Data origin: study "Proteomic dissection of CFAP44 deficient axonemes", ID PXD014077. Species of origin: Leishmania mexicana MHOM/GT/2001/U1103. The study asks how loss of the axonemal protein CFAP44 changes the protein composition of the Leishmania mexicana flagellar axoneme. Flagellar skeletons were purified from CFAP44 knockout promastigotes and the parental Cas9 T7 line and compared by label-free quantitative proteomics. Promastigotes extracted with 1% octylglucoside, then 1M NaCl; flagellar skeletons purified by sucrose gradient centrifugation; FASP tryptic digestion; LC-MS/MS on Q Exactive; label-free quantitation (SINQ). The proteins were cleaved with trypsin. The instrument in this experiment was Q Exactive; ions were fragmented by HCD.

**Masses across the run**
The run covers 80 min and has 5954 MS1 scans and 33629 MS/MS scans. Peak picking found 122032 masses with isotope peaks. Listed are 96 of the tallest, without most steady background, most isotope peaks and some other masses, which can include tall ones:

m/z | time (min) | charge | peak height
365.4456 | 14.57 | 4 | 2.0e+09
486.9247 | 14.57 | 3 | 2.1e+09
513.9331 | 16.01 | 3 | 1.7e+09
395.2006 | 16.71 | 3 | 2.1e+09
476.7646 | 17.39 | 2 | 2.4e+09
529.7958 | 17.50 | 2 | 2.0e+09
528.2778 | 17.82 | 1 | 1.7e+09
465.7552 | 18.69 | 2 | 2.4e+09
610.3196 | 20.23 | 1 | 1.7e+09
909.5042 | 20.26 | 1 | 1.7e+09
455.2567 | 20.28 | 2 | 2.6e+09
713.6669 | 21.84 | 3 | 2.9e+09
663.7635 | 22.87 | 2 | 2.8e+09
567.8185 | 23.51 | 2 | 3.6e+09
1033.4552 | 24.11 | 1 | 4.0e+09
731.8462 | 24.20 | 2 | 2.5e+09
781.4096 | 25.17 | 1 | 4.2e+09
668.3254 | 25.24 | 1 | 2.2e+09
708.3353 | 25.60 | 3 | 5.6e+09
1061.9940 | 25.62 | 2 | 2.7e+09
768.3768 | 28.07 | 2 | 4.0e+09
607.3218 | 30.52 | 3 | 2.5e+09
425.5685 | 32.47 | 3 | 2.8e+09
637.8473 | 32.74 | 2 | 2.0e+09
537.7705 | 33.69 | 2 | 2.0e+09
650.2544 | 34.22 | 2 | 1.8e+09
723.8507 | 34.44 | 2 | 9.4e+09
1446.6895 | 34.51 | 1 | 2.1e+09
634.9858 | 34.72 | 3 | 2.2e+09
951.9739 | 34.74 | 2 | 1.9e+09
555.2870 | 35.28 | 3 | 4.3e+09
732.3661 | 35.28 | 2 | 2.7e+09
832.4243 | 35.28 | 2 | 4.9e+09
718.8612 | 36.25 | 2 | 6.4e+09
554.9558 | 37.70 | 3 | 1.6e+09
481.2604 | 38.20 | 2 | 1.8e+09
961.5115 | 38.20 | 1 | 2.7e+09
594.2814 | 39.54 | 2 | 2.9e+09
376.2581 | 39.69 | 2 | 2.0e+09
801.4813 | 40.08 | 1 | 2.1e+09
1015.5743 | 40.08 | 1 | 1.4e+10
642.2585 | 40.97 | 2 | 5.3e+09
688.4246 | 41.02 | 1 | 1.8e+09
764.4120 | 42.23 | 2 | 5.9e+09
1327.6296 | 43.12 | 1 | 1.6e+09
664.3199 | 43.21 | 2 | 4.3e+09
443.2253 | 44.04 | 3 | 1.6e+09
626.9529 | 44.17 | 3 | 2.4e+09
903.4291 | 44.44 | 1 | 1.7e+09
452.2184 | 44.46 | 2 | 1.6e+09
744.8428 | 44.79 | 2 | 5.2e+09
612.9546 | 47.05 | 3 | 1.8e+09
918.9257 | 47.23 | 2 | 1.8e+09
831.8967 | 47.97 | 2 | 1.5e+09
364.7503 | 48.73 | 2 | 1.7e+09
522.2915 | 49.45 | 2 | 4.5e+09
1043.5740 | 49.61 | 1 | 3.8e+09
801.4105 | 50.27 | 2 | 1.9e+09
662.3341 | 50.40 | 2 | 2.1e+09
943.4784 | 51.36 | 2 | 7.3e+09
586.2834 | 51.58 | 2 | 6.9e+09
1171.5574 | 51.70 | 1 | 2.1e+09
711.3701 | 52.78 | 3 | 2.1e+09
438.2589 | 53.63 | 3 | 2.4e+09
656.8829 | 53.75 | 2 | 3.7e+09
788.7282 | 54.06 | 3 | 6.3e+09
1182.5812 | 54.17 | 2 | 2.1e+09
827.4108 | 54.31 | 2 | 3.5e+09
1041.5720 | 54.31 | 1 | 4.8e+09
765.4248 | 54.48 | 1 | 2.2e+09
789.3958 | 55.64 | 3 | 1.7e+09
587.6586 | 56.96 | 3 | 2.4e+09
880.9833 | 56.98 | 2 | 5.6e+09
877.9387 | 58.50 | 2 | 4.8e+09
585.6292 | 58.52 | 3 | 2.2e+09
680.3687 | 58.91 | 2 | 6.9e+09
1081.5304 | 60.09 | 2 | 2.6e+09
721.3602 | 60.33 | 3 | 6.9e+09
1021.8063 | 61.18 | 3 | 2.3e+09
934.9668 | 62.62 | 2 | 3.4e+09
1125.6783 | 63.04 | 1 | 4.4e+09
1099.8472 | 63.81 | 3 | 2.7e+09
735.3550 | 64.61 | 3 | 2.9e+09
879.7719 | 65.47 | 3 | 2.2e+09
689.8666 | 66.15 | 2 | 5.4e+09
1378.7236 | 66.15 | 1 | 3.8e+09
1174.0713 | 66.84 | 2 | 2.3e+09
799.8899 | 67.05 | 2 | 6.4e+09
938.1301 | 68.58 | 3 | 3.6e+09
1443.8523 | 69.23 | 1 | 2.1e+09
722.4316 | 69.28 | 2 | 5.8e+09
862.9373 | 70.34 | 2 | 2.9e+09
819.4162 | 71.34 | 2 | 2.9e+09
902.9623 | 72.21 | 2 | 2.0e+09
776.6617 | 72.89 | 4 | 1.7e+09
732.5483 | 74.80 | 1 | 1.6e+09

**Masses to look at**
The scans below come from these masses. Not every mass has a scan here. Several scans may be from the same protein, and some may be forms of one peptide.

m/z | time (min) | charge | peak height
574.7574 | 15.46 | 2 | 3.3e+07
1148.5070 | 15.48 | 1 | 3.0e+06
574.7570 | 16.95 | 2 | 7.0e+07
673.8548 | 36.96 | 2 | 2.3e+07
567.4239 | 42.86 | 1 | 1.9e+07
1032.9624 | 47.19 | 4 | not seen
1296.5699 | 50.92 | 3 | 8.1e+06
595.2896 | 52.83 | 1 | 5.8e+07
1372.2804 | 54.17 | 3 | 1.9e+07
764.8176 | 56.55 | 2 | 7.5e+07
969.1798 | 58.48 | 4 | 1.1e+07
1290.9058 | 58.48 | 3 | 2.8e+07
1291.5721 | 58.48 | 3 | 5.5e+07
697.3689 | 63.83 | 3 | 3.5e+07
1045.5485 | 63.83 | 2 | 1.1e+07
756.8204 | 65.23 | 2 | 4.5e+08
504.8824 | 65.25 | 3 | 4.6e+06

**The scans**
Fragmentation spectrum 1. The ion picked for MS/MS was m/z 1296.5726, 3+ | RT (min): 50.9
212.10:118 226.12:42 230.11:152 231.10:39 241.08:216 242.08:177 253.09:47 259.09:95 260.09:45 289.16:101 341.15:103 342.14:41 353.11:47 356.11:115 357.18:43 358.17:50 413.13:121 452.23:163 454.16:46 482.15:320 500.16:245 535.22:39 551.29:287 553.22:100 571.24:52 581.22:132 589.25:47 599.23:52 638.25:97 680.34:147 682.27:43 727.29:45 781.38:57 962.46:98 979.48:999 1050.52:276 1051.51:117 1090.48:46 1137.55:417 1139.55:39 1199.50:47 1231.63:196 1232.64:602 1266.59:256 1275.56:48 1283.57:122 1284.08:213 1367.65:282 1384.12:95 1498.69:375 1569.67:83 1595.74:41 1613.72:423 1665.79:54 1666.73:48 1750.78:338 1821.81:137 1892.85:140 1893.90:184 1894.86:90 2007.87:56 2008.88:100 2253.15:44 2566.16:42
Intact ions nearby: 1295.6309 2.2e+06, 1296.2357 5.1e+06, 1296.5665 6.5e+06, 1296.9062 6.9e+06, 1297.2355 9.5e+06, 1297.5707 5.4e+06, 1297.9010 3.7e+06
Fragment assignments: 212.10 (internal TQ-18); 230.11 (internal TQ); 231.10 (a2); 241.08 (b2-18); 242.08 (internal DGS-18); 253.09 (internal HD); 259.09 (b2); 260.09 (internal DGS); 289.16 (y2); 356.11 (b3-18); 357.18 (internal SAPT); 358.17 (internal GATQ); 413.13 (b4-18); 452.23 (y3); 500.16 (b5-18); 551.29 (y4); 599.23 (b6-18); 680.34 (y5); 727.29 (b8-18); 781.38 (y6); 962.46 (y8-17); 979.48 (y8); 1050.52 (y9); 1090.48 (y20^2); 1137.55 (y10); 1266.59 (y11); 1283.57 (y24^2); 1284.08 (y24^2 isotope); 1367.65 (y12); 1498.69 (y13); 1613.72 (y14); 1750.78 (y15); 1821.81 (y16); 1892.85 (y17); 2007.87 (y18); 2008.88 (y18 isotope); 2566.16 (y24)
Top hit: EEDGSVGATQM[Oxidation]SIGLTDTADAAHDMTESAPTTEVYNR via the M+1 peak - confident, 98%
From: Flagellar attachment zone protein 1 conserved domain-containing protein (LMXM_26_1960, E9AYH6)

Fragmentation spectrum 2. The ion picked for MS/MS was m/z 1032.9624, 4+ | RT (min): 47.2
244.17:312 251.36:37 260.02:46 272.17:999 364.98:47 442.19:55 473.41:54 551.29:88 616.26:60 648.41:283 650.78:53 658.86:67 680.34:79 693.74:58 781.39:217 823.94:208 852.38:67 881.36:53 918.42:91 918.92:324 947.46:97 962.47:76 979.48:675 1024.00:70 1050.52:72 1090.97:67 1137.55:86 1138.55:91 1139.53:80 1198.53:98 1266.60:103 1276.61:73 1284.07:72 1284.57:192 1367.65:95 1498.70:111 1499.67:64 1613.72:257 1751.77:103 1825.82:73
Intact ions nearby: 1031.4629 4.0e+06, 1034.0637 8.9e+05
Fragment assignments: 551.29 (y4); 616.26 (b5); 680.34 (y5); 781.39 (y6); 962.47 (y8-17); 979.48 (y8); 1050.52 (y9); 1137.55 (y10); 1138.55 (y10 isotope); 1198.53 (y22^2); 1266.60 (y11); 1367.65 (y12); 1498.70 (y13); 1613.72 (y14)
Top hit: NKEEDGSVGATQM[Oxidation]SIGLTDTADAAHDMTESAPTTEVYNR - probable, 90%
From: Flagellar attachment zone protein 1 conserved domain-containing protein (LMXM_26_1960, E9AYH6)

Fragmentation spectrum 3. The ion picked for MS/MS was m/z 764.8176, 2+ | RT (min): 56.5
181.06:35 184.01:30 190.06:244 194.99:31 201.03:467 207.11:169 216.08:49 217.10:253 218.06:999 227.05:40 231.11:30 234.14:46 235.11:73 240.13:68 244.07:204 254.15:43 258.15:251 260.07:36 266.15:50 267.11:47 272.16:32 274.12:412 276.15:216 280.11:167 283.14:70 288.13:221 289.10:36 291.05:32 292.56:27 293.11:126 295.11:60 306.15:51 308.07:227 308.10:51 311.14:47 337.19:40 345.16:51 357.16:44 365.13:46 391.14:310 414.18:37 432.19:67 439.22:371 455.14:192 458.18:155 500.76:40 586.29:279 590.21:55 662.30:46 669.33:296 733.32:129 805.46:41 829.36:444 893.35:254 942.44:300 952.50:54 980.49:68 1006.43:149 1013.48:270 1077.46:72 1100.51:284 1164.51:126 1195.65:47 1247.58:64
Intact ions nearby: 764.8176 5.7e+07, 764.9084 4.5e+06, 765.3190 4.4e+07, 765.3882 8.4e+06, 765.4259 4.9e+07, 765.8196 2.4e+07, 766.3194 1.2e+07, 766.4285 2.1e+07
Fragment assignments: 190.06 (a2); 218.06 (b2); 254.15 (internal SAL-18); 258.15 (y2-18); 272.16 (internal SAL); 276.15 (y2); 288.13 (internal FSA-18); 306.15 (internal FSA); 365.13 (b3); 432.19 (internal SALC[Carbamidomethyl]); 439.22 (y3); 455.14 (internal C[Carbamidomethyl]M[Oxidation]F); 458.18 (internal M[Oxidation]FY); 586.29 (y4); 669.33 (y5-64); 733.32 (y5); 829.36 (y6-64); 893.35 (y6); 942.44 (y7-64); 1006.43 (y7); 1013.48 (y8-64); 1100.51 (y9-64); 1164.51 (y9); 1247.58 (y10-64)
Top hit: GC[Carbamidomethyl]FSALC[Carbamidomethyl]M[Oxidation]FYEK - confident, 99%
From: Flagellar attachment zone protein 1 conserved domain-containing protein (LMXM_26_1960, E9AYH6)

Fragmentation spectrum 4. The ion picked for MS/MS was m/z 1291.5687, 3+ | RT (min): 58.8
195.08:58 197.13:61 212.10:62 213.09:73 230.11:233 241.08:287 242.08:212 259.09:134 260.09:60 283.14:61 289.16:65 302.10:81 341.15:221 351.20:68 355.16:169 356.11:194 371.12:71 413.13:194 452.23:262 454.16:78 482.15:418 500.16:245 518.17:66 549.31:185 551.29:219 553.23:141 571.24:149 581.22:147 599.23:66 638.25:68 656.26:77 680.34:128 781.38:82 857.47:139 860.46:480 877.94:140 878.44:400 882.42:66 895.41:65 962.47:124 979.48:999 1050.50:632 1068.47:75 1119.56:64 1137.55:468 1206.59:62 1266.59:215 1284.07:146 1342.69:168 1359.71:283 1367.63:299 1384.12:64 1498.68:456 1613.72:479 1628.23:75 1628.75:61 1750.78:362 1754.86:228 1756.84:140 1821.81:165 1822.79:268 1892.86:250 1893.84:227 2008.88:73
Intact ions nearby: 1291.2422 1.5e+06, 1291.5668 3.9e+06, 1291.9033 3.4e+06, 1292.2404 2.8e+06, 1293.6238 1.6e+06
Fragment assignments: 212.10 (internal TQ-18); 230.11 (internal TQ); 241.08 (b2-18); 242.08 (internal DGS-18); 259.09 (b2); 260.09 (internal DGS); 289.16 (y2); 302.10 (internal EDG); 356.11 (b3-18); 413.13 (b4-18); 452.23 (y3); 500.16 (b5-18); 518.17 (b5); 551.29 (y4); 599.23 (b6-18); 656.26 (b7-18); 680.34 (y5); 781.38 (y6); 882.42 (y7); 979.48 (y8); 1137.55 (y10); 1266.59 (y11); 1367.63 (y12); 1498.68 (y13); 1613.72 (y14); 1750.78 (y15); 1821.81 (y16); 1822.79 (y16 isotope); 1892.86 (y17)
Top hit: EEDGSVGATQMSIGLTDTADAAHDMTESAPTTEVYNR via the M+2 peak - possible, 60% / EEDGSVGATQ[Deamidated]MSIGLTDTADAAHDMTESAPTTEVYNR via the M+1 peak - unlikely, 30%
Deamidation and a 13C precursor both add about 1 Da.
From: Flagellar attachment zone protein 1 conserved domain-containing protein (LMXM_26_1960, E9AYH6)

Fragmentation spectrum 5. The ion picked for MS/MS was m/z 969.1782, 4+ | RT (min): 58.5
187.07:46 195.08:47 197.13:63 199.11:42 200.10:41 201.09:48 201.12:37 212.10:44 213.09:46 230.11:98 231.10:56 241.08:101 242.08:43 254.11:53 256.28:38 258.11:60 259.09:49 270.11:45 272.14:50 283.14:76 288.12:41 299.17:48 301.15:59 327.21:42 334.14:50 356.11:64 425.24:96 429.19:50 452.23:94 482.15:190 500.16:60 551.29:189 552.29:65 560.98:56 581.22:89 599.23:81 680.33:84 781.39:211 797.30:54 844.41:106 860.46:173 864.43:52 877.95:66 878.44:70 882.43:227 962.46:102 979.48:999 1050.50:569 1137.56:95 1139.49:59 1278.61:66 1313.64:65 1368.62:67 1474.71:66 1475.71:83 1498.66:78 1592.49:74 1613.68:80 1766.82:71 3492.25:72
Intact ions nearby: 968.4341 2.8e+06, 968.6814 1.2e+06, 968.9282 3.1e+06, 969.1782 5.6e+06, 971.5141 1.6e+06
Fragment assignments: 187.07 (internal AD); 199.11 (internal PT); 201.12 (internal SI); 212.10 (internal TQ-18); 230.11 (internal TQ); 231.10 (a2); 241.08 (b2-18); 258.11 (internal ADA); 259.09 (b2); 270.11 (internal DTA-18); 272.14 (y2-17); 283.14 (internal ATQ-18); 288.12 (internal DTA); 301.15 (internal ATQ); 356.11 (b3-18); 429.19 (internal PTTE); 452.23 (y3); 500.16 (b5-18); 551.29 (y4); 599.23 (b6-18); 680.33 (y5); 781.39 (y6); 864.43 (y7-18); 882.43 (y7); 962.46 (y8-17); 979.48 (y8); 1137.56 (y10); 1139.49 (y21-17^2); 1498.66 (y13); 1613.68 (y14)
Top hit: EEDGSVGATQMSIGLTDTADAAHDMTESAPTTEVYNR via the M+3 peak - likely, 70% / EEDGSVGATQ[Deamidated]MSIGLTDTADAAHDMTESAPTTEVYNR via the M+2 peak - unlikely, 20%
Deamidation and a 13C precursor both add about 1 Da.
From: Flagellar attachment zone protein 1 conserved domain-containing protein (LMXM_26_1960, E9AYH6)

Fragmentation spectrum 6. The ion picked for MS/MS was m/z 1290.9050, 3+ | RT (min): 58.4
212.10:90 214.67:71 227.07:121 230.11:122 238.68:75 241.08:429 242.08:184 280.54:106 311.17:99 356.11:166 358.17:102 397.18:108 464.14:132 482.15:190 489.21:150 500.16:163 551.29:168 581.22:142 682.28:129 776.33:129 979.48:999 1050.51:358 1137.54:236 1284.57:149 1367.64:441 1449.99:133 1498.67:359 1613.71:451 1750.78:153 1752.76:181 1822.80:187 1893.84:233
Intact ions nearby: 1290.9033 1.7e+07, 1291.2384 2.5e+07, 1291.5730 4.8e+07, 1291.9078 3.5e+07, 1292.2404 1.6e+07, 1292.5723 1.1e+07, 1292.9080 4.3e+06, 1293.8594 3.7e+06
Against scan 2, this peptide measures about 258.13 Da lighter. Shared peaks include scan 2's y4, y8, y9, y10, y12, y13 and y14.
Fragment assignments: 230.11 (internal TQ); 241.08 (b2-18); 356.11 (b3-18); 358.17 (internal GATQ); 500.16 (b5-18); 551.29 (y4); 979.48 (y8); 1050.51 (y9); 1137.54 (y10); 1367.64 (y12); 1498.67 (y13); 1613.71 (y14); 1750.78 (y15)
Top hit: EEDGSVGATQMSIGLTDTADAAHDMTESAPTTEVYNR - possible, 60%
From: Flagellar attachment zone protein 1 conserved domain-containing protein (LMXM_26_1960, E9AYH6), if the peptide is right

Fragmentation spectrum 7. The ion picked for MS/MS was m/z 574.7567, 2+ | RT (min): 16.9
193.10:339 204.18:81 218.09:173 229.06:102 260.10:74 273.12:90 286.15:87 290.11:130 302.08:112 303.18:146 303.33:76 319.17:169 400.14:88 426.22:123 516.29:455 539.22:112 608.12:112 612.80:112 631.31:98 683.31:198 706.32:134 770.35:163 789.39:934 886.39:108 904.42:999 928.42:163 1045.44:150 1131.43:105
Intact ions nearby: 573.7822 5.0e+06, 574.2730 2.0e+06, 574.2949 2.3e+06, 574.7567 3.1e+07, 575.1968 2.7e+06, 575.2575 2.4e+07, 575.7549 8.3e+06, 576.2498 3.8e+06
Fragment assignments: 218.09 (a2); 229.06 (b2-17); 273.12 (internal NGT); 286.15 (y2-17); 303.18 (y2); 516.29 (y4); 631.31 (y5); 789.39 (y7); 886.39 (y8-17)
Top hit: NMNGTDNVQR - probable, 90%
From: Flagellar attachment zone protein 1 conserved domain-containing protein (LMXM_26_1960, E9AYH6)

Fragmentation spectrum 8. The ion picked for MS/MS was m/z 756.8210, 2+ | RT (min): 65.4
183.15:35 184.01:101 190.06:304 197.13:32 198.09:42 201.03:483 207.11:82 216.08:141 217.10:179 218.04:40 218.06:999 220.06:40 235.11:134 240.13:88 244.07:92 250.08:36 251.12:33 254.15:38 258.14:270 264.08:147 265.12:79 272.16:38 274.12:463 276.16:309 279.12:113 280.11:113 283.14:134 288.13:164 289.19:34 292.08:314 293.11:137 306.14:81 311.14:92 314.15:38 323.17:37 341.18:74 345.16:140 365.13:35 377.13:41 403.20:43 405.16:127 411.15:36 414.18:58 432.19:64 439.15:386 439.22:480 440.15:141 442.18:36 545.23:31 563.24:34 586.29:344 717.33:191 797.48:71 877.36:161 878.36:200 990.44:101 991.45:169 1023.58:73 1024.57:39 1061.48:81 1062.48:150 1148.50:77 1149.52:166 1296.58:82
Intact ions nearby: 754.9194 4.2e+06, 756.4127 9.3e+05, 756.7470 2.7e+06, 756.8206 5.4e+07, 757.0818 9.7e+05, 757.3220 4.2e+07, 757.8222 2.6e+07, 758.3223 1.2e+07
Relative to scan 3, this peptide measures about 15.99 Da lighter. The peaks in common include that scan's b2, b3, y2, y3 and y4. Shifted by that mass: that scan's y5 to 717.33, y6 to 877.36, y7 to 990.44, y9 to 1148.50.
Fragment assignments: 190.06 (a2); 218.06 (b2); 254.15 (internal SAL-18); 258.14 (y2-18); 272.16 (internal SAL); 276.16 (y2); 288.13 (internal FSA-18); 306.14 (internal FSA); 345.16 (internal ALC[Carbamidomethyl]); 365.13 (b3); 405.16 (internal LC[Carbamidomethyl]M); 432.19 (internal SALC[Carbamidomethyl]); 439.15 (internal C[Carbamidomethyl]MF); 439.22 (y3); 442.18 (internal MFY); 586.29 (y4); 717.33 (y5); 877.36 (y6); 990.44 (y7); 1061.48 (y8); 1148.50 (y9)
Top hit: GC[Carbamidomethyl]FSALC[Carbamidomethyl]MFYEK - confident, 99%
From: Flagellar attachment zone protein 1 conserved domain-containing protein (LMXM_26_1960, E9AYH6)

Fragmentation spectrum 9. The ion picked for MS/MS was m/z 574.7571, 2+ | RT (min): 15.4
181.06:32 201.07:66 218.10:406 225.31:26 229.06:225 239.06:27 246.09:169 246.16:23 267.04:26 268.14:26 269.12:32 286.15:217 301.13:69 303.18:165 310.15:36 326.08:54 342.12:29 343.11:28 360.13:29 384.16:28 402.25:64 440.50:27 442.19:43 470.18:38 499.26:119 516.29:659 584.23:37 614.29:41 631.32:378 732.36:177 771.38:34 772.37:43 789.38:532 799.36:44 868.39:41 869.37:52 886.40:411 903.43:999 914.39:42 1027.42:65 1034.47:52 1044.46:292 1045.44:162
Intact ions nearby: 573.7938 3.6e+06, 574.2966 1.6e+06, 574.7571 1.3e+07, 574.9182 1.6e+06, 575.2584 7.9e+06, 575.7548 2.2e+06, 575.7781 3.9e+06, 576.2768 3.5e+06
The same precursor as scan 7. Recurring here: scan 7's y2, y4, y5 and y7.
Fragment assignments: 218.10 (a2); 229.06 (b2-17); 246.09 (b2); 286.15 (y2-17); 303.18 (y2); 342.12 (b3-18); 343.11 (b3-17); 360.13 (b3); 402.25 (y3); 499.26 (y4-17); 516.29 (y4); 614.29 (y5-17); 631.32 (y5); 732.36 (y6); 789.38 (y7); 886.40 (y8-17); 903.43 (y8); 1034.47 (y9)
Top hit: NMNGTDNVQR - confident, 99%
From: Flagellar attachment zone protein 1 conserved domain-containing protein (LMXM_26_1960, E9AYH6)

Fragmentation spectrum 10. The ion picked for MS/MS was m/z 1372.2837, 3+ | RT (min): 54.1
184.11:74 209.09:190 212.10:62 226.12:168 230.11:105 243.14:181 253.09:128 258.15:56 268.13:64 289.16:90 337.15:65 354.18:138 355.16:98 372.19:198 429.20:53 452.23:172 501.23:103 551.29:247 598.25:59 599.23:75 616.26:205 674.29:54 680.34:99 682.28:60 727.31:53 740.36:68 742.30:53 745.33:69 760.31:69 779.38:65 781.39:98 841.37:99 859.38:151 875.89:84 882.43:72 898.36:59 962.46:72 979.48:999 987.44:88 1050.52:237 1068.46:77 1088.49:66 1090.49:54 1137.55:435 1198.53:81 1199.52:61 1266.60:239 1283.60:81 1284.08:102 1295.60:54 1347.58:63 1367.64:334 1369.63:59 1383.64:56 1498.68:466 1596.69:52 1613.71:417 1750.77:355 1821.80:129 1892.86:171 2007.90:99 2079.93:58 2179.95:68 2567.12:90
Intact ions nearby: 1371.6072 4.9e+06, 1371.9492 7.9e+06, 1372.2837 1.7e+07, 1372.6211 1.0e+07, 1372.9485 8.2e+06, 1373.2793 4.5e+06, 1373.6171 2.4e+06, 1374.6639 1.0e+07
Fragment assignments: 212.10 (internal TQ-18); 226.12 (b2-17); 230.11 (internal TQ); 243.14 (b2); 253.09 (internal HD); 258.15 (internal KE); 289.16 (y2); 354.18 (b3-18); 355.16 (b3-17); 372.19 (b3); 429.20 (internal PTTE); 452.23 (y3); 501.23 (b4); 551.29 (y4); 598.25 (b5-18); 599.23 (b5-17); 616.26 (b5); 674.29 (b13^2); 680.34 (y5); 742.30 (b7-18); 760.31 (b7); 781.39 (y6); 841.37 (b8-18); 859.38 (b8); 875.89 (y15^2); 882.43 (y7); 962.46 (y8-17); 979.48 (y8); 987.44 (b10); 1050.52 (y9); 1088.49 (b11); 1090.49 (y20^2); 1137.55 (y10); 1198.53 (y22^2); 1199.52 (b12-17); 1266.60 (y11); 1347.58 (b13); 1367.64 (y12); 1383.64 (y26^2); 1498.68 (y13); 1596.69 (y14-17); 1613.71 (y14); 1750.77 (y15); 1821.80 (y16); 1892.86 (y17); 2007.90 (y18); 2179.95 (y20)
Top hit: NKEEDGSVGATQMSIGLTDTADAAHDMTESAPTTEVYNR via the M+2 peak - confident, 99%
From: Flagellar attachment zone protein 1 conserved domain-containing protein (LMXM_26_1960, E9AYH6)

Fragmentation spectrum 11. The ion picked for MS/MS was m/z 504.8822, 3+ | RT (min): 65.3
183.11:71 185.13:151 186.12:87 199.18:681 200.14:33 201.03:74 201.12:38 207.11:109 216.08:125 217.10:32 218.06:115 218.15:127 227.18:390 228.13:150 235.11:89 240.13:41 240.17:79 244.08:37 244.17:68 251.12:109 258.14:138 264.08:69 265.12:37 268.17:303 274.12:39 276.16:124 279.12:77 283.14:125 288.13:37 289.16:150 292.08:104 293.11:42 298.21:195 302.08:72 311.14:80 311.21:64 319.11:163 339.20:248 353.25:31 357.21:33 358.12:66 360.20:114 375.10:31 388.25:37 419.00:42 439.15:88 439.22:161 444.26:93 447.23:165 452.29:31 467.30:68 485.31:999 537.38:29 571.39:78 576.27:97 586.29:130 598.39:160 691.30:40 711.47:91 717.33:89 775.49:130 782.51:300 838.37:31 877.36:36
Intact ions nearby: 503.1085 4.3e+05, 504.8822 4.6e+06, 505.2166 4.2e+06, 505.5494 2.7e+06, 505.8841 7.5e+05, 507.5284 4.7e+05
Same neutral mass as scan 8, at another charge and at about the same time. Recurring here: scan 8's b2, y2, y3, y4, y5 and y6.
Fragment assignments: 218.06 (b2); 258.14 (y2-18); 276.16 (y2); 439.22 (y3); 586.29 (y4); 717.33 (y5); 877.36 (y6)
Top hit: GC[Carbamidomethyl]FSALC[Carbamidomethyl]MFYEK - probable, 90%
From: Flagellar attachment zone protein 1 conserved domain-containing protein (LMXM_26_1960, E9AYH6)

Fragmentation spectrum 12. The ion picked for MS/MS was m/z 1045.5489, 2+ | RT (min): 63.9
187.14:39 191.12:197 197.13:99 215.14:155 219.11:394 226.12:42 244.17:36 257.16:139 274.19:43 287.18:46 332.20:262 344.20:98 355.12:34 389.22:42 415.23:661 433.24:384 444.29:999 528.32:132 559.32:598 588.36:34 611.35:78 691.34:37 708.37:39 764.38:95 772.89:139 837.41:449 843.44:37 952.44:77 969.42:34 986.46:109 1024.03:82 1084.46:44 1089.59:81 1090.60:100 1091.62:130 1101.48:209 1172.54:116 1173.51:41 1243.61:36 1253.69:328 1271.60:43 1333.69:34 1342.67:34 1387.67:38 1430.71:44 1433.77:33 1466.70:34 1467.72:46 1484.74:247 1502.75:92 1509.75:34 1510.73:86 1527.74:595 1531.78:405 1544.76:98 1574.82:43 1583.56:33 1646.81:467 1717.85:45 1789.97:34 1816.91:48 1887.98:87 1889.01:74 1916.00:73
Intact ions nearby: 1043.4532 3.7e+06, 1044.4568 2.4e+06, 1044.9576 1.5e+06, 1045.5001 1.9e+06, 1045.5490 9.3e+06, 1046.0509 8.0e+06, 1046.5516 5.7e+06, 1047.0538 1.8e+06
Fragment assignments: 187.14 (internal IT-28); 191.12 (a2); 197.13 (internal IT-18); 215.14 (internal IT); 219.11 (b2); 257.16 (y2-17); 274.19 (y2); 332.20 (b3); 415.23 (b4-18); 433.24 (b4); 444.29 (y4); 528.32 (b5-18); 559.32 (y5); 708.37 (internal PPLRED); 764.38 (y13-17^2); 772.89 (y13^2); 837.41 (y7); 952.44 (y8); 1253.69 (b11); 1527.74 (y13-17); 1531.78 (b13); 1544.76 (y13); 1646.81 (b14); 1717.85 (b15); 1816.91 (b16); 1887.98 (a17); 1916.00 (b17)
Top hit: AFITIPPLREDYDDAVVR - confident, 99%
From: Flagellar attachment zone protein 1 conserved domain-containing protein (LMXM_26_1960, E9AYH6)

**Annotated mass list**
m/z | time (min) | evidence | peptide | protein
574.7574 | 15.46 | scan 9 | NMNGTDNVQR | Flagellar attachment zone protein 1 conserved domain-containing protein (E9AYH6)
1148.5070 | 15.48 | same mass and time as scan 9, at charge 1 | NMNGTDNVQR | Flagellar attachment zone protein 1 conserved domain-containing protein (E9AYH6)
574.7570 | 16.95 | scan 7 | NMNGTDNVQR | Flagellar attachment zone protein 1 conserved domain-containing protein (E9AYH6)
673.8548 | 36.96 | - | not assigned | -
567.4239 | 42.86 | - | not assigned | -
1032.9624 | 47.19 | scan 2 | NKEEDGSVGATQM[Oxidation]SIGLTDTADAAHDMTESAPTTEVYNR | Flagellar attachment zone protein 1 conserved domain-containing protein (E9AYH6)
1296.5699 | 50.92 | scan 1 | EEDGSVGATQM[Oxidation]SIGLTDTADAAHDMTESAPTTEVYNR via the M+1 peak | Flagellar attachment zone protein 1 conserved domain-containing protein (E9AYH6)
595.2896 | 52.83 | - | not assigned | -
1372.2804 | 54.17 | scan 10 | NKEEDGSVGATQMSIGLTDTADAAHDMTESAPTTEVYNR via the M+2 peak | Flagellar attachment zone protein 1 conserved domain-containing protein (E9AYH6)
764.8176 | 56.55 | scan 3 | GC[Carbamidomethyl]FSALC[Carbamidomethyl]M[Oxidation]FYEK | Flagellar attachment zone protein 1 conserved domain-containing protein (E9AYH6)
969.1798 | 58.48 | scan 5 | EEDGSVGATQMSIGLTDTADAAHDMTESAPTTEVYNR via the M+3 peak (uncertain) | Flagellar attachment zone protein 1 conserved domain-containing protein (E9AYH6)
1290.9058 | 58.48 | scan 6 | EEDGSVGATQMSIGLTDTADAAHDMTESAPTTEVYNR (uncertain) | Flagellar attachment zone protein 1 conserved domain-containing protein (E9AYH6), if the peptide is right
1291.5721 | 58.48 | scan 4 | EEDGSVGATQMSIGLTDTADAAHDMTESAPTTEVYNR via the M+2 peak (uncertain) | Flagellar attachment zone protein 1 conserved domain-containing protein (E9AYH6)
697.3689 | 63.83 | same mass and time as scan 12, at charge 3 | AFITIPPLREDYDDAVVR | Flagellar attachment zone protein 1 conserved domain-containing protein (E9AYH6)
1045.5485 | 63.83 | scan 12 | AFITIPPLREDYDDAVVR | Flagellar attachment zone protein 1 conserved domain-containing protein (E9AYH6)
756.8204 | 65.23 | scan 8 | GC[Carbamidomethyl]FSALC[Carbamidomethyl]MFYEK | Flagellar attachment zone protein 1 conserved domain-containing protein (E9AYH6)
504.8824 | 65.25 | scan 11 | GC[Carbamidomethyl]FSALC[Carbamidomethyl]MFYEK | Flagellar attachment zone protein 1 conserved domain-containing protein (E9AYH6)

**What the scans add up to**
- Scans 1, 2, 3, 4, 5, 7, 8, 9, 10, 11 and 12: 5 peptides of Flagellar attachment zone protein 1 conserved domain-containing protein (LMXM_26_1960, E9AYH6). These scans cover residues 588-599, 665-682 and 714-762 of its 801 residues. Scan 6 may belong here too.